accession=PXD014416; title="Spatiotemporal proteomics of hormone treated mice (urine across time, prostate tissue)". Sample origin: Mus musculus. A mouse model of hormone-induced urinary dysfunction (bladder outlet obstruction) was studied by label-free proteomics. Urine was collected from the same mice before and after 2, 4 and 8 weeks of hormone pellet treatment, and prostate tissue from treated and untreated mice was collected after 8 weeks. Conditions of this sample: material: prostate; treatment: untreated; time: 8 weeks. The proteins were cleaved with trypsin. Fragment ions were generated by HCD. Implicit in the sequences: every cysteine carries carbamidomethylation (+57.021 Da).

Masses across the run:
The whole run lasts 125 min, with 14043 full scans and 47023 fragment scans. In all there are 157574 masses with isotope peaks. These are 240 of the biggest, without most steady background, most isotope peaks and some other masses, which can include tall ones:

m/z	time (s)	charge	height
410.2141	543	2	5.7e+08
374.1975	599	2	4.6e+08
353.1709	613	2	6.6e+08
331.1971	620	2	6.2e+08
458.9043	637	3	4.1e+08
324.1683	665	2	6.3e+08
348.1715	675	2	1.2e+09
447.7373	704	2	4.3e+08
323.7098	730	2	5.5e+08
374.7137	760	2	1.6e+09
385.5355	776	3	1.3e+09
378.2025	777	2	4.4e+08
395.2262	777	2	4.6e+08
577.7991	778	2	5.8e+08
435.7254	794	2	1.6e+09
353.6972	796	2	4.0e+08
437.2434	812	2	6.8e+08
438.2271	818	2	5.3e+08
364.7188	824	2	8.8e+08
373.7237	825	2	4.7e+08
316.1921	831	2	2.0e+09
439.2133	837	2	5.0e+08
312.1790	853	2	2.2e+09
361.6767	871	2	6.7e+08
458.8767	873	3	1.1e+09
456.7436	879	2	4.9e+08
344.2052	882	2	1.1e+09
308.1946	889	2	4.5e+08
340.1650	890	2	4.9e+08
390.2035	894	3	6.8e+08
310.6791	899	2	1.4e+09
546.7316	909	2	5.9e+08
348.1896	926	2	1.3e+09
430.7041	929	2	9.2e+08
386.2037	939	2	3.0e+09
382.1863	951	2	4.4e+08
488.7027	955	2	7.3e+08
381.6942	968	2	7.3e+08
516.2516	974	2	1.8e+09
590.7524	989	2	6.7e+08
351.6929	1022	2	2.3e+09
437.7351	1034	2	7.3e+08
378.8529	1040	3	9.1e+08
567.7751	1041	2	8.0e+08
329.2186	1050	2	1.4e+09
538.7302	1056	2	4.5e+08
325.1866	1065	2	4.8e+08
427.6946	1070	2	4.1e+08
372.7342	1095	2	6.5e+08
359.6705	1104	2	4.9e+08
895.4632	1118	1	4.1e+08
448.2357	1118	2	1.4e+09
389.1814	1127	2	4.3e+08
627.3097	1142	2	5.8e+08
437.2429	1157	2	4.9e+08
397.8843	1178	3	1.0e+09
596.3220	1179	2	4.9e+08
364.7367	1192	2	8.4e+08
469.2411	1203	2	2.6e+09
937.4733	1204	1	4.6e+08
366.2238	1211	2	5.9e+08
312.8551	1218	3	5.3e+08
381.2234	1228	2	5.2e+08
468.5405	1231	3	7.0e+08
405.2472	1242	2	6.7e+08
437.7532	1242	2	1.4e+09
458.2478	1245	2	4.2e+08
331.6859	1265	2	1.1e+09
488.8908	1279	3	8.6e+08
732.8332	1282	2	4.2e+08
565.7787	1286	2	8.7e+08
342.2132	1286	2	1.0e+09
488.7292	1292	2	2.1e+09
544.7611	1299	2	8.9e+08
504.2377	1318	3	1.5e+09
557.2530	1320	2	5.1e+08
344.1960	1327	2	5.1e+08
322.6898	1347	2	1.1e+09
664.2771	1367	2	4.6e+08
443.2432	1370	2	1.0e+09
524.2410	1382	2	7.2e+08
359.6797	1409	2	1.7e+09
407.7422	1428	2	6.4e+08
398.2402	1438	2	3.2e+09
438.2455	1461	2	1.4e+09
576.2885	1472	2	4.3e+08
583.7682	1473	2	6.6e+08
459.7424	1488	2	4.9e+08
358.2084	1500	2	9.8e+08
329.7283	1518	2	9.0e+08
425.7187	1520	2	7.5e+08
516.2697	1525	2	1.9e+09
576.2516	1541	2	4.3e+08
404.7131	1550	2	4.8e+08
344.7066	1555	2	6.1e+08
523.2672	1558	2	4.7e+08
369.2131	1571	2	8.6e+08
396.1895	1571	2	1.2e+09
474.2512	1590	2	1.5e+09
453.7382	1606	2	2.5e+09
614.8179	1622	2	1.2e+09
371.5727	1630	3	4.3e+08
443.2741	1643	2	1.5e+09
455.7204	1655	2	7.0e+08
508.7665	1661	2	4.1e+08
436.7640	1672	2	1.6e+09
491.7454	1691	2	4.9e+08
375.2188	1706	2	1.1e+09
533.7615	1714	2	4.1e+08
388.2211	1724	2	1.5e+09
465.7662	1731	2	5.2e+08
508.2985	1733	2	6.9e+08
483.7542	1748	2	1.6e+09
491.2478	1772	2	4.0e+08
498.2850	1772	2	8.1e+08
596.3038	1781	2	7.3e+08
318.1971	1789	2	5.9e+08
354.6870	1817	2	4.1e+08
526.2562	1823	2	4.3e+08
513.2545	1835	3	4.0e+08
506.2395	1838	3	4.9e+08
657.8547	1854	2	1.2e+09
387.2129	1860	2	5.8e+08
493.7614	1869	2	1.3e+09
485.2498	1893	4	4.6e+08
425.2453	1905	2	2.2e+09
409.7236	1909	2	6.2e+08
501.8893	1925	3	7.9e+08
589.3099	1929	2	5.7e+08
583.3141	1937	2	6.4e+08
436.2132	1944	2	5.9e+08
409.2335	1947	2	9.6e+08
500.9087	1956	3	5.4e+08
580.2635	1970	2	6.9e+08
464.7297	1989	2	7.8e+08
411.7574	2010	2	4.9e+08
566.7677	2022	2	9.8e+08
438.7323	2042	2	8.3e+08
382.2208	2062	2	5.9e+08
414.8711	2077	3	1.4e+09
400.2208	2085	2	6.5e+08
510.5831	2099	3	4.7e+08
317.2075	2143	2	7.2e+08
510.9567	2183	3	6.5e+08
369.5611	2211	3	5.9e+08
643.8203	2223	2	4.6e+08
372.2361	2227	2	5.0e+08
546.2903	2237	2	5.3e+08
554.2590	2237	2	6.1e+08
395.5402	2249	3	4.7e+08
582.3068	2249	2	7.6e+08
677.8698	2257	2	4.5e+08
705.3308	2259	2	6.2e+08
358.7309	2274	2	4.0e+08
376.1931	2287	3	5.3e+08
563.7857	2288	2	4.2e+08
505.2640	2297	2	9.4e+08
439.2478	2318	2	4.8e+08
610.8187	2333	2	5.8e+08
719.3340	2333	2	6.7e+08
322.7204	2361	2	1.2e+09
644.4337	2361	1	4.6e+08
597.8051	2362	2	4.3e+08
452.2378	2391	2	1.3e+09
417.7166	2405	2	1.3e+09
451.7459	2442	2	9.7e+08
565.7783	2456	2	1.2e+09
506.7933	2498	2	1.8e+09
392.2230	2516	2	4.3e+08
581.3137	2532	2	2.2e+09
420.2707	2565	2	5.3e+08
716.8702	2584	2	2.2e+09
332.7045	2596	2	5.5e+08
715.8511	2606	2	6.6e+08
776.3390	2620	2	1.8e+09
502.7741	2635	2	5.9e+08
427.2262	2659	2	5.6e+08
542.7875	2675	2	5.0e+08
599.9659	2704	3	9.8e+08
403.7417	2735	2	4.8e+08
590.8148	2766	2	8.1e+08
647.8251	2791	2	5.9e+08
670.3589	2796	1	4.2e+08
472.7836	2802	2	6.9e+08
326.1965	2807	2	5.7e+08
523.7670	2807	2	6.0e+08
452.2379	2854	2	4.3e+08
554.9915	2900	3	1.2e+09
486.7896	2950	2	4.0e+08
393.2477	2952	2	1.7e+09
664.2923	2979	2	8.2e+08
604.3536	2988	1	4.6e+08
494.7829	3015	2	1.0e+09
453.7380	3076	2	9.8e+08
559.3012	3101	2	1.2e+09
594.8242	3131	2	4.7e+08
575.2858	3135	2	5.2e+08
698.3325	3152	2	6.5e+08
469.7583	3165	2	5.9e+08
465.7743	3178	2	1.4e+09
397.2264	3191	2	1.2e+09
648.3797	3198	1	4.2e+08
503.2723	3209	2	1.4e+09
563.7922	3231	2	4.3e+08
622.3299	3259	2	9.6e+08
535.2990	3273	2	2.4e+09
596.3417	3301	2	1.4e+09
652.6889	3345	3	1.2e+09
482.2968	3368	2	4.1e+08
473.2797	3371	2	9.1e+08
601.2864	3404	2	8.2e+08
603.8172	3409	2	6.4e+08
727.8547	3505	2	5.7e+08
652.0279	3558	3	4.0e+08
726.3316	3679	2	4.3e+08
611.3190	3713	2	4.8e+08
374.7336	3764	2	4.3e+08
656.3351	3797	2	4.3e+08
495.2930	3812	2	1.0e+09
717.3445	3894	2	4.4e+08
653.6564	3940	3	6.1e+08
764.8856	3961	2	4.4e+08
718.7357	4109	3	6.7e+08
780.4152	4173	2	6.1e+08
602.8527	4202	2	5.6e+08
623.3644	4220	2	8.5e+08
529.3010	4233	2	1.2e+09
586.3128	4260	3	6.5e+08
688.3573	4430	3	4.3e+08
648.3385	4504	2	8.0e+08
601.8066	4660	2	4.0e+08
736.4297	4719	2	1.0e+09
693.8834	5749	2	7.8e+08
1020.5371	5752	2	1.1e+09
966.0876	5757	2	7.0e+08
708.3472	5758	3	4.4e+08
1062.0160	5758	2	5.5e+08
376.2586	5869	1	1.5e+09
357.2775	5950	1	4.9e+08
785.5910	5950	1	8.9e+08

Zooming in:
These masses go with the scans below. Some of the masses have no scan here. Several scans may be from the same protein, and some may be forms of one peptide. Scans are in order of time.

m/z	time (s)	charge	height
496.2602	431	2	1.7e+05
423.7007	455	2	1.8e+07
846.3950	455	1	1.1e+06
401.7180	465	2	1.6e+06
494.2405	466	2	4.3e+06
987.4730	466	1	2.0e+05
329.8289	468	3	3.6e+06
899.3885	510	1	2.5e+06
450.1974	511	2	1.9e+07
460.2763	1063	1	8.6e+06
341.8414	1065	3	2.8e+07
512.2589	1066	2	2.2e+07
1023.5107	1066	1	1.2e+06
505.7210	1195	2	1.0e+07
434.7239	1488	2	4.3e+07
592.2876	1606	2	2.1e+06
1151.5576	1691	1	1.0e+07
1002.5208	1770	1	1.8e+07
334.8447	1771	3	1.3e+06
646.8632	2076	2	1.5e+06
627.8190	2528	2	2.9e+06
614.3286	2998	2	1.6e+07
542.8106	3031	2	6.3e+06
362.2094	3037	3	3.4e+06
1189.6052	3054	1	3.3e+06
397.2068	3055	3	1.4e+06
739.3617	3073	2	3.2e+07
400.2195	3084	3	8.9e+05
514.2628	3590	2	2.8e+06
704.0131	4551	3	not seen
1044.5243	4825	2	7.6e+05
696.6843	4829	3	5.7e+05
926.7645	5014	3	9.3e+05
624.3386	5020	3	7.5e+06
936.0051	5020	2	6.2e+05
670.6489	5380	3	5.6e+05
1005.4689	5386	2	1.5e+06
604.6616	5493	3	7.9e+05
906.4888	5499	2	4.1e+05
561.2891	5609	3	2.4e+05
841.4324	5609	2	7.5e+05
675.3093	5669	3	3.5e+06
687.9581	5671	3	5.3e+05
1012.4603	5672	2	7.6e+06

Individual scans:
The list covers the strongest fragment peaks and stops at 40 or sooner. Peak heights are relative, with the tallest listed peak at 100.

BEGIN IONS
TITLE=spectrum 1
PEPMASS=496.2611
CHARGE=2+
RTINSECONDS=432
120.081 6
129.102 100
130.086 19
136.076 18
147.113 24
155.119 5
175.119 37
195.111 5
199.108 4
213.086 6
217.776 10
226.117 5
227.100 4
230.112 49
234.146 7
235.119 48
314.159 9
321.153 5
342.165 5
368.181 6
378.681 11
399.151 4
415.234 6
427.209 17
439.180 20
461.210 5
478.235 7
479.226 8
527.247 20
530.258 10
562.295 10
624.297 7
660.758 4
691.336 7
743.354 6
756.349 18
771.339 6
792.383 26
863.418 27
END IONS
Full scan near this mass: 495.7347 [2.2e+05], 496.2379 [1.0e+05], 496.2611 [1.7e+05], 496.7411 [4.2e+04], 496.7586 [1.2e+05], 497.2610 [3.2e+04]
Peptide call: KATEGSGSVR
Certainty: 99%
Peak assignments: y1 175.119; y6 562.295; y7 691.336; y8 792.383; y9 863.418

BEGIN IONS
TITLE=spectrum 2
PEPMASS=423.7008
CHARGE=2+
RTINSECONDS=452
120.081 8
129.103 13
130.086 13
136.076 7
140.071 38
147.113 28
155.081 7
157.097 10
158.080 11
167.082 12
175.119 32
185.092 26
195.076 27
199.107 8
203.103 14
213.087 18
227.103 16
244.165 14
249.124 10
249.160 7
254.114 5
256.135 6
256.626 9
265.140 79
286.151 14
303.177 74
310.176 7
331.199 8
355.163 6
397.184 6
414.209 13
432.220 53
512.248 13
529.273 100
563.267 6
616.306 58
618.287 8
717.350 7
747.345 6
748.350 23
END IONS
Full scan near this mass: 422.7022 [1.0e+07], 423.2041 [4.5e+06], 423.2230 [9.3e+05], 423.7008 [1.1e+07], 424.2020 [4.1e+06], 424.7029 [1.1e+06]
Peptide call: ETSPEQR
Certainty: 99%
Peak assignments: internal-SP-CO 157.097; internal-SP-H2O 167.082; y1 175.119; internal-SP 185.092; internal-PE-CO 199.107; a2 203.103; b2-H2O 213.087; internal-PE 227.103; y4-H2O^2+ 256.135; y4-NH3^2+ 256.626; y4^2+ 265.140; y2-NH3 286.151; y2 303.177; internal-PEQ 355.163; y3-H2O 414.209; y3 432.220; y4-NH3 512.248; y4 529.273; y5 616.306; y6 717.350

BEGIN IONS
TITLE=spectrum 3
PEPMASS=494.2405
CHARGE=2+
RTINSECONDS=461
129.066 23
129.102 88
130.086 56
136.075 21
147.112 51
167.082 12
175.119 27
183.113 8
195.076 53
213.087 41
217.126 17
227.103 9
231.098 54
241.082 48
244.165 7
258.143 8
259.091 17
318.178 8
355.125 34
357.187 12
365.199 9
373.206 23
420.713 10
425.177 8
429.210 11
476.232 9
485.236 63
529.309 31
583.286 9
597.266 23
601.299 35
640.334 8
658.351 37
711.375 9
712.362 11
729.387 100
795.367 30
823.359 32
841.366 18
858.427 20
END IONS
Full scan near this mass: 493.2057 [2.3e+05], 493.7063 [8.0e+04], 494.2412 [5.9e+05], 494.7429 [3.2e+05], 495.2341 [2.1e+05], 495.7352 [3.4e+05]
Peptide call: EEAERPEK
Certainty: 99%
Peak assignments: y1-H2O 129.102; y1-NH3 130.086; y1 147.112; internal-PE 227.103; a2 231.098; b2-H2O 241.082; y2-H2O 258.143; b2 259.091; internal-AER 357.187; y6^2+ 365.199; y3 373.206; y7-H2O^2+ 420.713; precursor-H2O^2+ 485.236; y4 529.309; b5-H2O 597.266; y5-H2O 640.334; y5 658.351; y6-H2O 711.375; y6-NH3 712.362; y6 729.387; b7-H2O 823.359; b7 841.366; y7 858.427

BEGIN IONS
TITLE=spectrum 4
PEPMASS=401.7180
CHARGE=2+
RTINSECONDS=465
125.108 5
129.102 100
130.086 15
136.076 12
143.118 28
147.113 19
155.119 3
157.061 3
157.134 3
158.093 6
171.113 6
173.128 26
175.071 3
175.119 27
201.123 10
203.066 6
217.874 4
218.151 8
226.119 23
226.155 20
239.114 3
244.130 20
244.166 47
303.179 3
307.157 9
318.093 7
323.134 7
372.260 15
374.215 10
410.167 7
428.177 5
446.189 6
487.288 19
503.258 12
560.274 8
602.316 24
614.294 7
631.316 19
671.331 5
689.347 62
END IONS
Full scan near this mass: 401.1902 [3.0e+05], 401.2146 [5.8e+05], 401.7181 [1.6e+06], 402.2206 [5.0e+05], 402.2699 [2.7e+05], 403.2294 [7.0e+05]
Peptide call: LSDDKPK
Certainty: 99%
Peak assignments: y1-H2O 129.102; y1-NH3 130.086; y1 147.113; a2 173.128; b2 201.123; y2-H2O 226.155; y2 244.166; internal-SDD 318.093; y3 372.260; internal-SDDK 446.189; y4 487.288; y5 602.316; y6-H2O 671.331; y6 689.347

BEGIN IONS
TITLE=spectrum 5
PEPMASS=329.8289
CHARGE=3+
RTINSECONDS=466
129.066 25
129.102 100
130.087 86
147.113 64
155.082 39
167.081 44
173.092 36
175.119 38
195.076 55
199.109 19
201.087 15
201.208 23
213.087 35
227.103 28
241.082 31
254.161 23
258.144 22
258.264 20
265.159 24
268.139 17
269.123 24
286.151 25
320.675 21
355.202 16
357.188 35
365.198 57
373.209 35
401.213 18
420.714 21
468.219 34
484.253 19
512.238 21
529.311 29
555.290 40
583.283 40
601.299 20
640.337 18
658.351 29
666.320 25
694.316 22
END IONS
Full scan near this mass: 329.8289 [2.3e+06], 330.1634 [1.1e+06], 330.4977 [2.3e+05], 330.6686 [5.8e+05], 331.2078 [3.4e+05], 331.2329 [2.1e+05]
The same neutral mass as scan 3, at another charge and at about the same time. Recurring here: scan 3's y1, y3, y4, y5 and y6^2+.
Peptide call: EEAERPEK
Certainty: 99%
Peak assignments: y1-H2O 129.102; y1-NH3 130.087; y1 147.113; b2-H2O 241.082; y2-H2O 258.144; y4^2+ 265.159; y5-H2O^2+ 320.675; y3-H2O 355.202; internal-AER 357.188; y6^2+ 365.198; y3 373.209; y7-H2O^2+ 420.714; y4 529.311; y5-H2O 640.337; y5 658.351; b6-H2O 694.316

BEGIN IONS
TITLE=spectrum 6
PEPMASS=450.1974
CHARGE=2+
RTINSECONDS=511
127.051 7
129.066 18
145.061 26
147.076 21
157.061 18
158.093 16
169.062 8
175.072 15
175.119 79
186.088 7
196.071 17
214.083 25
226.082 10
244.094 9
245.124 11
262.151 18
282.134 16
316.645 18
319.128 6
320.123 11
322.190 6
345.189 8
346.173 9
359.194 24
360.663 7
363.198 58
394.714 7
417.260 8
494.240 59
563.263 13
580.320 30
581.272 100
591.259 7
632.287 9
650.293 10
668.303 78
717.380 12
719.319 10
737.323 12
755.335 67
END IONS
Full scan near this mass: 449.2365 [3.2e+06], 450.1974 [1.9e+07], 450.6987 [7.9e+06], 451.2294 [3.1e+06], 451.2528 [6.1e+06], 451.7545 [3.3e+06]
Peptide call: GSSSSMTSR
Certainty: 99%
Peak assignments: b2-H2O 127.051; b2 145.061; internal-SS-CO 147.076; internal-SS-H2O 157.061; y1-NH3 158.093; internal-SS 175.072; y1 175.119; b3-H2O 214.083; y2-NH3 245.124; y2 262.151; y5-H2O^2+ 282.134; b4 319.128; y3-H2O 345.189; y3-NH3 346.173; y3 363.198; y4 494.240; y5-H2O 563.263; y5 581.272; y6-H2O 650.293; y6 668.303; y7-H2O 737.323; y7 755.335

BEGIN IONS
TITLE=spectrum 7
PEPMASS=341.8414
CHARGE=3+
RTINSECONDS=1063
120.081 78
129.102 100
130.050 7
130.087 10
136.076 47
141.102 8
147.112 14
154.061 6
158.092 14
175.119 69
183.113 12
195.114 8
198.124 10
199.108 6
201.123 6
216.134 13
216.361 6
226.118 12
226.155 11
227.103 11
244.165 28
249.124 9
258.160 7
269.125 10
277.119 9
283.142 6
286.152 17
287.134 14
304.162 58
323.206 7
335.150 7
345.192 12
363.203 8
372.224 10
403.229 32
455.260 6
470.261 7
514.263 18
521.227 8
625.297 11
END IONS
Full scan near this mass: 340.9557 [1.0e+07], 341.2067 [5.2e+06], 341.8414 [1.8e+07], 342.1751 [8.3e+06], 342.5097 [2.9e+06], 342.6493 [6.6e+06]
Peptide call: SKFEEVER
Certainty: 99%
Peak assignments: imm F 120.081; y1-NH3 158.092; y1 175.119; b2-H2O 198.124; b2-NH3 199.108; b2 216.134; internal-FE-CO 249.124; internal-FE 277.119; y2-H2O 286.152; y2-NH3 287.134; y2 304.162; b3-H2O 345.192; b3 363.203; y3 403.229; y4-H2O 514.263

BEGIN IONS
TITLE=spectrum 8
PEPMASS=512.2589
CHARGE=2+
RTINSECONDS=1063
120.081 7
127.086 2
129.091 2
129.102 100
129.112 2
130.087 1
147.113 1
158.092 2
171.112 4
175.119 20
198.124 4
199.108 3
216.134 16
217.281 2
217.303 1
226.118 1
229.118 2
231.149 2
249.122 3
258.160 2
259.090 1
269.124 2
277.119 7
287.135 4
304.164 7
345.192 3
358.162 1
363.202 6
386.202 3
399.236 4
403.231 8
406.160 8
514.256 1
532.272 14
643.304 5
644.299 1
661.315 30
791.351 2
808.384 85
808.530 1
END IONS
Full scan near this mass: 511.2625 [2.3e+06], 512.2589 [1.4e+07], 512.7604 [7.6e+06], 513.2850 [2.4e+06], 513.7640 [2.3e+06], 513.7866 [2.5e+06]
Same neutral mass as scan 7, in a different charge state and at about the same time. Shared peaks include scan 7's b2, b3, y1, y2 and y3.
Peptide call: SKFEEVER
Certainty: 99%
Peak assignments: imm F 120.081; imm R 129.112; y1-NH3 158.092; y1 175.119; b2-H2O 198.124; b2-NH3 199.108; b2 216.134; internal-EV 229.118; internal-FE-CO 249.122; internal-FE 277.119; y2-NH3 287.135; y2 304.164; b3-H2O 345.192; internal-EEV 358.162; b3 363.202; y3-NH3 386.202; y3 403.231; internal-FEE 406.160; y4-H2O 514.256; y4 532.272; y5-H2O 643.304; y5 661.315; y6-NH3 791.351; y6 808.384

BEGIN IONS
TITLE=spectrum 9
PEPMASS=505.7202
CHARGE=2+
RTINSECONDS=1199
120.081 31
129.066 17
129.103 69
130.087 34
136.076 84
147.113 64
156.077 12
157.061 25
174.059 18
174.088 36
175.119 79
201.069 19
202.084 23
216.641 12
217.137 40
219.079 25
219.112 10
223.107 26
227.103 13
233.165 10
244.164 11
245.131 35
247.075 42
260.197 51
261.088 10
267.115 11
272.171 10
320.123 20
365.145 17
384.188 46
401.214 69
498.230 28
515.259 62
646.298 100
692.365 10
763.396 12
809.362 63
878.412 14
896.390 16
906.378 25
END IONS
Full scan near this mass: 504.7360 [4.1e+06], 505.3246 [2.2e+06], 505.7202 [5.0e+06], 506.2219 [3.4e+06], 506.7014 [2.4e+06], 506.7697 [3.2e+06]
Peptide call: NSYMNPER
Certainty: 99%
Peak assignments: imm Y 136.076; a2 174.088; y1 175.119; b2 202.084; internal-PE 227.103; b3 365.145; y3-NH3 384.188; y3 401.214; y4-NH3 498.230; y4 515.259; y5 646.298; y6 809.362; y7 896.390

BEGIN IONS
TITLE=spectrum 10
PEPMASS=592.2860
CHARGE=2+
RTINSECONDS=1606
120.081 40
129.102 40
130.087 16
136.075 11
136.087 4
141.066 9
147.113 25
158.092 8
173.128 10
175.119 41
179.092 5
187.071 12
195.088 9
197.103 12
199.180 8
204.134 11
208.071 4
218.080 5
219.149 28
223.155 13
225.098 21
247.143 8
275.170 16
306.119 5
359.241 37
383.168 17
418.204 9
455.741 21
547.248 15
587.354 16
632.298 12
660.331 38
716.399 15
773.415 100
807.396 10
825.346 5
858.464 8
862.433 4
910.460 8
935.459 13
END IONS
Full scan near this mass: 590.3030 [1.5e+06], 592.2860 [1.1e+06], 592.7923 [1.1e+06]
Peptide call: ADSHGELDLAR
Certainty: 99%
Peak assignments: y1-NH3 158.092; y1 175.119; b2 187.071; y3 359.241; y8^2+ 455.741; y5 587.354; y6 716.399; y7 773.415; b8 825.346

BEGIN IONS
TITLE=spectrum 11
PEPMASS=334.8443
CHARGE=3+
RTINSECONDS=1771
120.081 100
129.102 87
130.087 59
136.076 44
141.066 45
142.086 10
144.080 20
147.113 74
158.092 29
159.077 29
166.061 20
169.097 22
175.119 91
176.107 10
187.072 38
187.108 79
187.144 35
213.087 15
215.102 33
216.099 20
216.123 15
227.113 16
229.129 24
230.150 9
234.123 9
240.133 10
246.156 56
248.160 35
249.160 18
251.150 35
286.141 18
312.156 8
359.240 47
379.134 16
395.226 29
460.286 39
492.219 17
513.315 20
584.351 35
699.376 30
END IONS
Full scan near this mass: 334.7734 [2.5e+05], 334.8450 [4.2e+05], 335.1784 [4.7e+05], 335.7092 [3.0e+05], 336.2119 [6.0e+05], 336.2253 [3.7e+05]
Peptide call: ADVDAATLAR
Certainty: 99%
Peak assignments: y1-NH3 158.092; a2 159.077; y1 175.119; b2 187.072; y2-NH3 229.129; y2 246.156; b3 286.141; y3 359.240; y4 460.286; y5-H2O 513.315; y6-H2O 584.351; y7-H2O 699.376

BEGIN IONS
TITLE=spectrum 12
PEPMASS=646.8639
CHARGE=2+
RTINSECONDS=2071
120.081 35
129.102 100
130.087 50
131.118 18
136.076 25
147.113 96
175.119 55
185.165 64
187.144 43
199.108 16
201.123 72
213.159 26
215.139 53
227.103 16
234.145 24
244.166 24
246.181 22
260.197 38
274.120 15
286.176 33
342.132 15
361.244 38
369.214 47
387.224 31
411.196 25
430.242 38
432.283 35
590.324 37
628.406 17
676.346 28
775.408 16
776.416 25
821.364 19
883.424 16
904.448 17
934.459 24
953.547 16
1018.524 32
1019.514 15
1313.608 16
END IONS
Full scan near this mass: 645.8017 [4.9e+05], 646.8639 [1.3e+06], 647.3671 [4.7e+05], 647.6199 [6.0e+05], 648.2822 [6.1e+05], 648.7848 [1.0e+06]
Peptide call: IPEDQHTLLVK
Certainty: 99%
Peak assignments: y1-H2O 129.102; y1-NH3 130.087; y1 147.113; y2 246.181; internal-PED 342.132; b7^2+ 411.196; y10^2+ 590.324; b7 821.364; b8 934.459; y8 953.547

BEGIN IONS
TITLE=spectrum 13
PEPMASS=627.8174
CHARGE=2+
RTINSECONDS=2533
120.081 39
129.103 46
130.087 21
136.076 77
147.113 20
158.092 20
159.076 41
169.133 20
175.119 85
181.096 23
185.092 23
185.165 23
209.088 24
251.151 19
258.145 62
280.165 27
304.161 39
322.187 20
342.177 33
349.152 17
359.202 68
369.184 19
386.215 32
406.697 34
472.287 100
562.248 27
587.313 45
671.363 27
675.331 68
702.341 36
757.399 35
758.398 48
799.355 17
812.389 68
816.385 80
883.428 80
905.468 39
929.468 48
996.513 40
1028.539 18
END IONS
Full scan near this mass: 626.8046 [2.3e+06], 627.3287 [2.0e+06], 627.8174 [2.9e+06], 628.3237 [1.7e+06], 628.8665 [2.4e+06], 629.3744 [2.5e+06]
Peptide call: EPVLNDDLPSR
Certainty: 99%
Peak assignments: y1-NH3 158.092; y1 175.119; y3-NH3 342.177; y3 359.202; y4 472.287; y5 587.313; y6 702.341; y7-NH3 799.355; y7 816.385; y8 929.468; y9 1028.539
Probable second peptide in the scan: TGVLAHLEEER/2 at m/z 627.33, with b2 159.076; b3 258.145; y2 304.161; y4 562.248; y5 675.331; y6 812.389; y7 883.428; y8 996.513

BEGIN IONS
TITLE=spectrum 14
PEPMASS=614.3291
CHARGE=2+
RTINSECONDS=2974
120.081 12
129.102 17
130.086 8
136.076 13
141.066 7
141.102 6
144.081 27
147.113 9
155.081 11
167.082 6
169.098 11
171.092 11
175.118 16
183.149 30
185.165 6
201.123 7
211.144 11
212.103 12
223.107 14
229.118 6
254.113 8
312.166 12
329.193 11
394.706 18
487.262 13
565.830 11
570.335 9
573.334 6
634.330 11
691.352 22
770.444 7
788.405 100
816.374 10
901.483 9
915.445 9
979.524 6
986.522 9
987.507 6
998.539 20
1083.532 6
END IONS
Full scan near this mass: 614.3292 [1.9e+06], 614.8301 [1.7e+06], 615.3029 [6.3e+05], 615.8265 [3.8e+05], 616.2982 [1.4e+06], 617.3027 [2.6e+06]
Peptide call: ASAPLPGFSAPGR
Certainty: 99%
Peak assignments: imm F 120.081; b2-H2O 141.066; internal-AP-CO 141.102; internal-PG 155.081; internal-AP 169.098; y1 175.118; internal-PL-CO 183.149; internal-PL 211.144; b3-H2O 212.103; y3-NH3 312.166; y3 329.193; y8^2+ 394.706; y5 487.262; y6 634.330; y7 691.352; y8 788.405; y9 901.483; y10 998.539

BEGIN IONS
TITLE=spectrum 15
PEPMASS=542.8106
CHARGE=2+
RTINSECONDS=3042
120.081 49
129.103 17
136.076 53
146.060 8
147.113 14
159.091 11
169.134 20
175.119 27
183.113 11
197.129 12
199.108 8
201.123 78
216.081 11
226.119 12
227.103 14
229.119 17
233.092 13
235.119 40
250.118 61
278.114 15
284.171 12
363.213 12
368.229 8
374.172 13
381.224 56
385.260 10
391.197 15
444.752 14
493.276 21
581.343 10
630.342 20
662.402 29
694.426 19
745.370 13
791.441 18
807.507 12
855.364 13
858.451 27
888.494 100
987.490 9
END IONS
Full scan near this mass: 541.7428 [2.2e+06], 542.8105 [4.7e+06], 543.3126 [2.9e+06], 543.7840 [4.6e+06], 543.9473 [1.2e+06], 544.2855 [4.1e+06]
Peptide call: NYLLSLPHK
Certainty: 90%
Peak assignments: y1-H2O 129.103; imm Y 136.076; y1 147.113; a2 250.118; b2 278.114; y2 284.171; y3-H2O 363.213; b3-NH3 374.172; y3 381.224; b3 391.197; y5 581.343; y6 694.426; y7 807.507
Probable second peptide in the scan: VELDNMPLR/2 at m/z 543.78, with y1 175.119; b2 229.119; y5 630.342; y6 745.370; y7 858.451; y8 987.490

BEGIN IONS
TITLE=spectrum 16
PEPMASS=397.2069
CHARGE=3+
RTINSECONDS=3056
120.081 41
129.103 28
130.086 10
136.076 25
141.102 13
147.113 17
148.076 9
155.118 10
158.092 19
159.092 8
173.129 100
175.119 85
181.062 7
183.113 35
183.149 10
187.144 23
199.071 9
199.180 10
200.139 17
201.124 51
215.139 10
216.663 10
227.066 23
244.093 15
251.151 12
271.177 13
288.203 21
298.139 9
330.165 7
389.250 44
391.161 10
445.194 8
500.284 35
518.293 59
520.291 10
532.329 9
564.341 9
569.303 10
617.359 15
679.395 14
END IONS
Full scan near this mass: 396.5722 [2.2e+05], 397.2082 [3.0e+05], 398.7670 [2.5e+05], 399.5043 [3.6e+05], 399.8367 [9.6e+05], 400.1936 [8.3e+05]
Peptide call: SLEDQVETLR
Certainty: 99%
Peak assignments: y1-NH3 158.092; a2 173.129; y1 175.119; b2-H2O 183.113; internal-TL-CO 187.144; b2 201.124; internal-TL 215.139; internal-DQ 244.093; y2-NH3 271.177; y2 288.203; b3 330.165; y3 389.250; b4 445.194; y4-H2O 500.284; y4 518.293; y5 617.359

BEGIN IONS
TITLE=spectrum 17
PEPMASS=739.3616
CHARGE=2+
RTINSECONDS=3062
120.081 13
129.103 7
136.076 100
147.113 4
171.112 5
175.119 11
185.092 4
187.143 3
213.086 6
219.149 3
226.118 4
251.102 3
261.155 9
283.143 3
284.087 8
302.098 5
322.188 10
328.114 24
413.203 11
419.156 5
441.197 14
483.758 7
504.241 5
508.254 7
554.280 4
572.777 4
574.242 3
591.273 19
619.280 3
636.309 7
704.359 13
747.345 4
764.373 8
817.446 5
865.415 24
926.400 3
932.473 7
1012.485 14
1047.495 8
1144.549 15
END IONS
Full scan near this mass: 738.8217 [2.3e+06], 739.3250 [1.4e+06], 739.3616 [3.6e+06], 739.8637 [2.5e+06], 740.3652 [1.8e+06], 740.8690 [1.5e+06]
Peptide call: IGYPDDIISNENK
Certainty: 99%
Peak assignments: y1-H2O 129.103; imm Y 136.076; y1 147.113; b2 171.112; internal-PD-CO 185.092; internal-PD 213.086; y2 261.155; internal-PDD 328.114; internal-PDDI 441.197; y4 504.241; internal-PDDII 554.280; y10^2+ 572.777; y5-NH3 574.242; y5 591.273; y6 704.359; y7 817.446; y8 932.473; y9 1047.495; y10 1144.549
Probable second peptide in the scan: EGDYFTQQGEFR/2 at m/z 738.82, with y1 175.119; b3 302.098; y2 322.188; y4 508.254; y5 636.309; y6 764.373; y7 865.415; y8 1012.485

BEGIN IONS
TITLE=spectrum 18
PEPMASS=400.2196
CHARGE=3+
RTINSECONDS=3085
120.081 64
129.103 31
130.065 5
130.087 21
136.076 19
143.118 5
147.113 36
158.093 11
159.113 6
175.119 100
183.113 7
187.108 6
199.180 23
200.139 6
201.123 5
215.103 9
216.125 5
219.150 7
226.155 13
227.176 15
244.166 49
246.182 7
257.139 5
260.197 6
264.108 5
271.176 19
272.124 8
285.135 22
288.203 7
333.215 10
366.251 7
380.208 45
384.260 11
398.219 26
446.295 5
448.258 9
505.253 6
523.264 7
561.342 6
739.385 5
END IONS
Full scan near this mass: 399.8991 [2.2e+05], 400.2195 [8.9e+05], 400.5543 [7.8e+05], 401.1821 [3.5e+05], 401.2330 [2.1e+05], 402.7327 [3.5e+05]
Peptide call: HFLPEEISVK
Certainty: 99%
Peak assignments: imm F 120.081; y1-H2O 129.103; y1-NH3 130.087; y1 147.113; y2 246.182; a2 257.139; b2 285.135; y3 333.215; b3-H2O 380.208; b3 398.219; y4 446.295

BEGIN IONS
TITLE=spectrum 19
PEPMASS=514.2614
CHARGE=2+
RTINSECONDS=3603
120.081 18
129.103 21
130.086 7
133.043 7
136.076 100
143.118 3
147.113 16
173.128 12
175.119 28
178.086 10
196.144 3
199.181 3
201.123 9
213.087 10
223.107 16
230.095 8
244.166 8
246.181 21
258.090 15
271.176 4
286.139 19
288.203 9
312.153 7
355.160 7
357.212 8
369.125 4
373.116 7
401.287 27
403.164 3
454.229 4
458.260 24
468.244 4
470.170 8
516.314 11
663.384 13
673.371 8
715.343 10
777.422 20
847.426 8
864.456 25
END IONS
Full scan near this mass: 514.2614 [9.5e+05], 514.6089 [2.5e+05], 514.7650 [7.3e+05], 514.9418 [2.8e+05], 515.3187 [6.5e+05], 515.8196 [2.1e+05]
Peptide call: YSNFDILR
Certainty: 99%
Peak assignments: imm F 120.081; imm Y 136.076; y1 175.119; a2 223.107; y2-NH3 271.176; y2 288.203; y3 401.287; y4 516.314; y5 663.384; y6 777.422; y7-NH3 847.426; y7 864.456

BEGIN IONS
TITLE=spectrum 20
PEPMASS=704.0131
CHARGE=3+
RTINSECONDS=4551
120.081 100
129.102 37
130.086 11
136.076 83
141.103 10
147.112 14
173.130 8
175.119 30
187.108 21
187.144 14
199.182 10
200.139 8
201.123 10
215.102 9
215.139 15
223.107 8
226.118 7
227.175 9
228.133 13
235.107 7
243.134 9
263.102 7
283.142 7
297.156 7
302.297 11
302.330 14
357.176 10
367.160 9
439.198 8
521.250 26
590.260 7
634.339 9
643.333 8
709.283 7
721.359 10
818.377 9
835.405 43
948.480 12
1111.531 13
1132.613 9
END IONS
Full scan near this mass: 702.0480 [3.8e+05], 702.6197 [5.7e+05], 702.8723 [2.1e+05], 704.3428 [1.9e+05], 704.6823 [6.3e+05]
Peptide call: LENINGVSDGYLNSLCSVR
Certainty: 90%
Peak assignments: imm Y 136.076; y1 175.119; a2 215.139; b2 243.134; b3 357.176; y4 521.250; y5 634.339; y6 721.359; y7-NH3 818.377; y7 835.405; y8 948.480

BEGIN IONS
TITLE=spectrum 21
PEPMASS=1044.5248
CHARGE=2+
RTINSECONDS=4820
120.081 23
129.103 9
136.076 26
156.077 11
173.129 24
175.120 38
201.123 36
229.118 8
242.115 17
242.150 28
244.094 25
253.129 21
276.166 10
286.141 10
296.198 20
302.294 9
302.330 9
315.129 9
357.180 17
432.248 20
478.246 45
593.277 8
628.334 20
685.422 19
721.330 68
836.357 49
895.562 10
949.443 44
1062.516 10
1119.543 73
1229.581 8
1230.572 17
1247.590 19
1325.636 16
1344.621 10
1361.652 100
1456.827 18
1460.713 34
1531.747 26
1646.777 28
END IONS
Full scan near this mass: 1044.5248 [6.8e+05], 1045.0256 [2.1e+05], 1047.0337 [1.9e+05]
Peptide call: LSLQDAVNQGLIDQDMATR
Certainty: 99%
Peak assignments: a2 173.129; y1 175.120; b2 201.123; internal-ID 229.118; internal-LQ 242.150; internal-QD 244.094; y2 276.166; internal-DAV 286.141; b3-H2O 296.198; internal-QDA 315.129; y4 478.246; y5 593.277; b6 628.334; y6 721.330; y7 836.357; y8 949.443; y9 1062.516; y10 1119.543; y11-H2O 1229.581; y11-NH3 1230.572; y11 1247.590; y12-NH3 1344.621; y12 1361.652; y13 1460.713; y14 1531.747; y15 1646.777

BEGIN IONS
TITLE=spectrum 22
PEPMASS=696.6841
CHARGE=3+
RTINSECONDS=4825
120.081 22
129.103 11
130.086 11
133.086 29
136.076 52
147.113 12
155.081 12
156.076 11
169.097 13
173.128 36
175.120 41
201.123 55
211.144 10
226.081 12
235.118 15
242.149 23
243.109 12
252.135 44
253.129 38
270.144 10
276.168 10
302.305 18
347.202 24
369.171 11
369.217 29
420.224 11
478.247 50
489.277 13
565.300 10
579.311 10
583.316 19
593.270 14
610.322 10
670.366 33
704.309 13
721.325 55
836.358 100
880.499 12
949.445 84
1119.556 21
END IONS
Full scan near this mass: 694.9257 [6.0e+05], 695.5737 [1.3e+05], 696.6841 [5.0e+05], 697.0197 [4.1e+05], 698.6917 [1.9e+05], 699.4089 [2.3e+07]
Same neutral mass as scan 21, in a different charge state and at about the same time. Recurring here: scan 21's y1, y2, y4, y5, y6, y7, y8 and y10.
Peptide call: LSLQDAVNQGLIDQDMATR
Certainty: 99%
Peak assignments: a2 173.128; y1 175.120; b2 201.123; internal-LQ 242.149; internal-NQ 243.109; y2 276.168; y3 347.202; y4 478.247; y5 593.270; b6-H2O 610.322; y6-NH3 704.309; y6 721.325; y7 836.358; y8 949.445; y10 1119.556

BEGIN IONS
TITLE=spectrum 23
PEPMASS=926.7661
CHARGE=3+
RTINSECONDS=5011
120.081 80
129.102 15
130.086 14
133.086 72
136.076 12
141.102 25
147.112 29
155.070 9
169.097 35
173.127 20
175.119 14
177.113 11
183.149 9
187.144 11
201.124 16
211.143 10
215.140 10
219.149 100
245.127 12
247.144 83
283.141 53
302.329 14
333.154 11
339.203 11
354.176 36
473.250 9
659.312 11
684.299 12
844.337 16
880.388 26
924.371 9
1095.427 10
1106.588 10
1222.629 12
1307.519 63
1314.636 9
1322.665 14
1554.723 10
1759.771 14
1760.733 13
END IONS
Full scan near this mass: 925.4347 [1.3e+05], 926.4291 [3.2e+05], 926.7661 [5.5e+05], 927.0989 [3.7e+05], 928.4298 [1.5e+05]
Peptide call: not identified

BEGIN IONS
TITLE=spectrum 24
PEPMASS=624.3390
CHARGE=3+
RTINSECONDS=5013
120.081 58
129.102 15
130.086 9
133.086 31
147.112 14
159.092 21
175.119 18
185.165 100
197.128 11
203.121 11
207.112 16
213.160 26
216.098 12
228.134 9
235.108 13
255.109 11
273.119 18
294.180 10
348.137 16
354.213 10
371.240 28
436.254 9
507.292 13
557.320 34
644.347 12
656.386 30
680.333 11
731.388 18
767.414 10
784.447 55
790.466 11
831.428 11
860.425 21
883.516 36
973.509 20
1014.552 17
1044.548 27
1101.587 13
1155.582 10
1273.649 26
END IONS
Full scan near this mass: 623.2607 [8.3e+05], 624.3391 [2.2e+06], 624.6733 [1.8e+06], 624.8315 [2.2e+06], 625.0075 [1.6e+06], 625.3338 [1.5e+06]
Peptide call: LVGSQLTQALESHAAAFK
Certainty: 99%
Peak assignments: imm F 120.081; y1-H2O 129.102; y1-NH3 130.086; y1 147.112; a2 185.165; b2 213.160; internal-SQ 216.098; internal-GSQ-H2O 255.109; internal-GSQ 273.119; y2 294.180; y4 436.254; y5 507.292; y6 644.347; y7 731.388; y8 860.425; y9 973.509; y10 1044.548; y11-NH3 1155.582; y12 1273.649
Probable second peptide in the scan: FSMVQVWPVR/2 at m/z 624.83, with y1 175.119; b2 235.108; y3 371.240; y4 557.320; y5 656.386; y6 784.447; y7 883.516; y8 1014.552; y9 1101.587

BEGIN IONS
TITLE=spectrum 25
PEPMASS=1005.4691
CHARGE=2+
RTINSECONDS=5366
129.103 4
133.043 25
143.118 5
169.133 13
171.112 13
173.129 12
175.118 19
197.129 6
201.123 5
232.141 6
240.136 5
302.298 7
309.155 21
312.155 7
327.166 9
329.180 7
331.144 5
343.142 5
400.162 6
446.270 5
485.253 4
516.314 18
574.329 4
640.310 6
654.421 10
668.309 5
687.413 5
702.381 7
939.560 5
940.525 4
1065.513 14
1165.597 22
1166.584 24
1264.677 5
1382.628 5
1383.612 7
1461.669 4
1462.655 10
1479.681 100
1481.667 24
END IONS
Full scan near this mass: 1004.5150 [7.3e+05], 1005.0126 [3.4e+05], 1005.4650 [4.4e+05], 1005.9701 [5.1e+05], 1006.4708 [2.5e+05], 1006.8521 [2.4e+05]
Peptide call: GLCSLPSETTMMADIVER
Certainty: 90%
Peak assignments: imm C(cam) 133.043; a2 143.118; b2 171.112; internal-SL-CO 173.129; y1 175.118; internal-SL 201.123; b3 331.144; b4-H2O 400.162; y4 516.314; y6 702.381; y9 1065.513; y12 1382.628; y13-H2O 1461.669; y13-NH3 1462.655; y13 1479.681

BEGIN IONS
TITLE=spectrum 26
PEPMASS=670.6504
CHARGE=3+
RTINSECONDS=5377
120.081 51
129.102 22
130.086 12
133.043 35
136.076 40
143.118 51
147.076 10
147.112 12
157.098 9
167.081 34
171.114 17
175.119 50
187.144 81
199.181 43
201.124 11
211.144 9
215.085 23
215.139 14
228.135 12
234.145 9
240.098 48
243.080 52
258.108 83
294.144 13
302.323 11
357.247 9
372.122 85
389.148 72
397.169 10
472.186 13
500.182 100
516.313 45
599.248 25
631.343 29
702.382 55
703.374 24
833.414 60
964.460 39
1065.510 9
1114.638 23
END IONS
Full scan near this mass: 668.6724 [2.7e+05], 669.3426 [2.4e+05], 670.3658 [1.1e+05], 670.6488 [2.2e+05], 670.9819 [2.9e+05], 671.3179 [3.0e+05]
The same neutral mass as scan 25, at another charge and at about the same time. Recurring here: scan 25's b2, y1, y4, y6 and y9.
Peptide call: GLCSLPSETTMMADIVER
Certainty: 90%
Peak assignments: imm C(cam) 133.043; a2 143.118; b2 171.114; y1 175.119; y4 516.313; y5 631.343; y6 702.382; y7 833.414; y8 964.460; y9 1065.510

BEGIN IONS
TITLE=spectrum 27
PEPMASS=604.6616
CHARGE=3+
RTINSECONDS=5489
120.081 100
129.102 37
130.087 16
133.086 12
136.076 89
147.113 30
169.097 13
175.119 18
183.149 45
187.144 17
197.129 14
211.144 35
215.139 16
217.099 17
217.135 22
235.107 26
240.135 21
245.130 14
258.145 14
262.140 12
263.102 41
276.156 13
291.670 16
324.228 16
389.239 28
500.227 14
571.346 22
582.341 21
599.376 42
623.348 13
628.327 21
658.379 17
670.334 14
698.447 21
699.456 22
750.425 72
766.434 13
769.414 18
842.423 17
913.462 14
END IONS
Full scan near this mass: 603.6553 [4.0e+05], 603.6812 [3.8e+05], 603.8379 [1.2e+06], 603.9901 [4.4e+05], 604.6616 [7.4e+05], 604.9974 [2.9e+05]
Peptide call: DGLKDVVDALQSPLVDK
Certainty: 90%
Peak assignments: y1-H2O 129.102; y1-NH3 130.087; y1 147.113; a3 258.145; y2 262.140; y5 571.346; b6 628.327; y6 658.379; y7-NH3 769.414; b8 842.423; b9 913.462

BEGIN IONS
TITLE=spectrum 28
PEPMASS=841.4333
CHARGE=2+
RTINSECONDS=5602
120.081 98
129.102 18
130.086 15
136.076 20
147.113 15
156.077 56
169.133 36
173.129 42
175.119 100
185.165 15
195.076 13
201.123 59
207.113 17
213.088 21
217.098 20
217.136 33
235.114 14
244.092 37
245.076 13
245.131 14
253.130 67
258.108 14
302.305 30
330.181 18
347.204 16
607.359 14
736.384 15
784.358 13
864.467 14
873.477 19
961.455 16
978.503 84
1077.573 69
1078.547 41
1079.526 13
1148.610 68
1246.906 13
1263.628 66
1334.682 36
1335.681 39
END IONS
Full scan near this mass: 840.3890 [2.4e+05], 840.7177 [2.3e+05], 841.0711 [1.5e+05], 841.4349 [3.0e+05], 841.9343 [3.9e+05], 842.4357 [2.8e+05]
Peptide call: FSLADAVNQEFLATR
Certainty: 99%
Peak assignments: imm F 120.081; internal-SL-CO 173.129; y1 175.119; internal-SL 201.123; a2 207.113; b2-H2O 217.098; internal-QE 258.108; b3-H2O 330.181; y3 347.204; y5 607.359; y7 864.467; y8 978.503; y9 1077.573; y10 1148.610; y11 1263.628; y12 1334.682; y12 13C 1335.681

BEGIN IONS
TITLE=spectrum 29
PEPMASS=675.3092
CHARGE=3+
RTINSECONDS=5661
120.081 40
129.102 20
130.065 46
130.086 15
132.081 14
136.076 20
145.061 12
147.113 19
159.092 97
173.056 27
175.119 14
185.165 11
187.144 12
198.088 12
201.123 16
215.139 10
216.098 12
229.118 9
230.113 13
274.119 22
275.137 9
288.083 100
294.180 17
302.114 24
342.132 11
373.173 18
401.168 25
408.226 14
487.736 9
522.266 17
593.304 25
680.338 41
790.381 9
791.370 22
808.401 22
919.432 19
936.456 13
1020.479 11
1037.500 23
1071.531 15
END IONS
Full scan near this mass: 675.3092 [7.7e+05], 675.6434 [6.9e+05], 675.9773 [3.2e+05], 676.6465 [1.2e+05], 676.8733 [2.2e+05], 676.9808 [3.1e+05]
Peptide call: DGDLVDWWTQQSANNFK
Certainty: 99%
Peak assignments: imm F 120.081; y1-H2O 129.102; y1-NH3 130.086; a2 145.061; y1 147.113; imm W 159.092; b2 173.056; internal-QS-H2O 198.088; internal-DL-CO 201.123; internal-QS 216.098; internal-DL 229.118; internal-TQ 230.113; internal-DW-CO 274.119; b3 288.083; y2 294.180; internal-DW 302.114; a4 373.173; b4 401.168; y3 408.226; y4 522.266; y5 593.304; y6 680.338; y7-H2O 790.381; y7-NH3 791.370; y7 808.401; y8-NH3 919.432; y8 936.456; y9-NH3 1020.479; y9 1037.500

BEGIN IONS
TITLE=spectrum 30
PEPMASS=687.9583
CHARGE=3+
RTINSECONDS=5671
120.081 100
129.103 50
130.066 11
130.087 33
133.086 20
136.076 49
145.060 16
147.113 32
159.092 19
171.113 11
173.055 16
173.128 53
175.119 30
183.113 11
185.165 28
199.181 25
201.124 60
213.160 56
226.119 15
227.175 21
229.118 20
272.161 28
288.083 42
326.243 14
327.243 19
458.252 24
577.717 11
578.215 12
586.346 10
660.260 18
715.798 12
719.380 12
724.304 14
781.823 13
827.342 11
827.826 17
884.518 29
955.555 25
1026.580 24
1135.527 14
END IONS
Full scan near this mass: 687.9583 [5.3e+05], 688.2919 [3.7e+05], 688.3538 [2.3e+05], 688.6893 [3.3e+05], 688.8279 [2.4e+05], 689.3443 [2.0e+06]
Peptide call: DGDLVDWWTQQSANNFK and a calcium ion in place of two protons (+37.947 Da), position not fixed by the fragments
Certainty: 40%
Alternatives: none of these (confidence 60%)
Peak assignments: imm F 120.081; y1-H2O 129.103; y1-NH3 130.087; a2 145.060; y1 147.113; imm W 159.092; b2 173.055; b3 288.083; y12^2+ 781.823

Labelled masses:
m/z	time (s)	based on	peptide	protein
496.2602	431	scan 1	KATEGSGSVR	Ufl1
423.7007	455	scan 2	ETSPEQR	Des
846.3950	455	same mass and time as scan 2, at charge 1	ETSPEQR	Des
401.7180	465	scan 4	LSDDKPK	Fkbp3
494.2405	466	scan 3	EEAERPEK	Prkcsh
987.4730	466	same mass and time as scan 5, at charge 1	EEAERPEK	Prkcsh
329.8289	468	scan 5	EEAERPEK	Prkcsh
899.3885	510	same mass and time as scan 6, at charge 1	GSSSSMTSR	Des
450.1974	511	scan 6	GSSSSMTSR	Des
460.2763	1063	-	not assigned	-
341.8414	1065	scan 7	SKFEEVER	Prkcsh
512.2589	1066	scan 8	SKFEEVER	Prkcsh
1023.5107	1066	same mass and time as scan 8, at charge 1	SKFEEVER	Prkcsh
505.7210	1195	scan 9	NSYMNPER	Mme
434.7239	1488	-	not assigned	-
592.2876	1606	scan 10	ADSHGELDLAR	Acot1 (or a close relative)
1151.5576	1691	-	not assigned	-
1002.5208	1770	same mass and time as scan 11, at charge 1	ADVDAATLAR	Des
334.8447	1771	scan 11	ADVDAATLAR	Des
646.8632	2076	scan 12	IPEDQHTLLVK	Ufl1
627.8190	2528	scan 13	EPVLNDDLPSR	Fmo2
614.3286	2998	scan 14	ASAPLPGFSAPGR	Hspb6
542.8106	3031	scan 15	NYLLSLPHK	Mapk1
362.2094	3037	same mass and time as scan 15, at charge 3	NYLLSLPHK	Mapk1
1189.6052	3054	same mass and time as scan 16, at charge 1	SLEDQVETLR	Prkcsh
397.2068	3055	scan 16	SLEDQVETLR	Prkcsh
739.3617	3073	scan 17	IGYPDDIISNENK	Mme
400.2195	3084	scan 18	HFLPEEISVK	Hspb6
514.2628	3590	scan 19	YSNFDILR	Mme
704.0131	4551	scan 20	LENINGVSDGYLNSLCSVR	Dsp
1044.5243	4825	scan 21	LSLQDAVNQGLIDQDMATR	Dsp
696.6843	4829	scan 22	LSLQDAVNQGLIDQDMATR	Dsp
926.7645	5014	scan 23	not assigned	-
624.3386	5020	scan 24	LVGSQLTQALESHAAAFK	Mogs
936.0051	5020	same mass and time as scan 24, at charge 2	LVGSQLTQALESHAAAFK	Mogs
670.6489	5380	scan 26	GLCSLPSETTMMADIVER	Fmo2
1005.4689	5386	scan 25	GLCSLPSETTMMADIVER	Fmo2
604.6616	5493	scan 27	DGLKDVVDALQSPLVDK	Acot1
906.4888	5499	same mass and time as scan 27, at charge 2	DGLKDVVDALQSPLVDK	Acot1
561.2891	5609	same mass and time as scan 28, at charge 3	FSLADAVNQEFLATR	Des
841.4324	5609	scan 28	FSLADAVNQEFLATR	Des
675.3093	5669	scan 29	DGDLVDWWTQQSANNFK	Mme
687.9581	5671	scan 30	DGDLVDWWTQQSANNFK plus a calcium ion in place of two protons (+37.947 Da), site not determined (only a guess)	Mme, if the peptide is right
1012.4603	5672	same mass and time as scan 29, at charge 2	DGDLVDWWTQQSANNFK	Mme

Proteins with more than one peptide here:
- Scans 1 and 12: 2 peptides of E3 UFM1-protein ligase 1 (Ufl1, Q8CCJ3). These scans cover residues 424-433 and 719-729 of its 793 residues.
- Scans 2, 6, 11 and 28: 4 peptides of Desmin (Des, P31001). These scans cover residues 44-52, 90-104, 212-221 and 429-435 of its 469 residues.
- Scans 3, 5, 7, 8 and 16: 3 peptides of Glucosidase 2 subunit beta (Prkcsh, O08795). These scans cover residues 168-177, 181-188 and 368-375 of its 521 residues.
- Scans 9, 17, 19 and 29: 4 peptides of Neprilysin (Mme, Q61391). These scans cover residues 104-111, 480-492, 600-616 and 738-745 of its 750 residues. Scan 30 may belong here too.
- Scans 10 and 27: 2 peptides of Acyl-coenzyme A thioesterase 1 (Acot1, O55137). These scans cover residues 54-64 and 287-303 of its 419 residues. 1 of the peptides could also come from a close relative.
- Scans 13, 25 and 26: 2 peptides of Dimethylaniline monooxygenase [N-oxide-forming] 2 (Fmo2, Q8K2I3). These scans cover residues 281-291 and 395-412 of its 535 residues.
- Scans 14 and 18: 2 peptides of Heat shock protein beta-6 (Hspb6, Q5EBG6). These scans cover residues 15-27 and 82-91 of its 162 residues.
- Scans 20, 21 and 22: 2 peptides of Desmoplakin (Dsp, E9Q557). These scans cover residues 765-783 and 2681-2699 of its 2883 residues.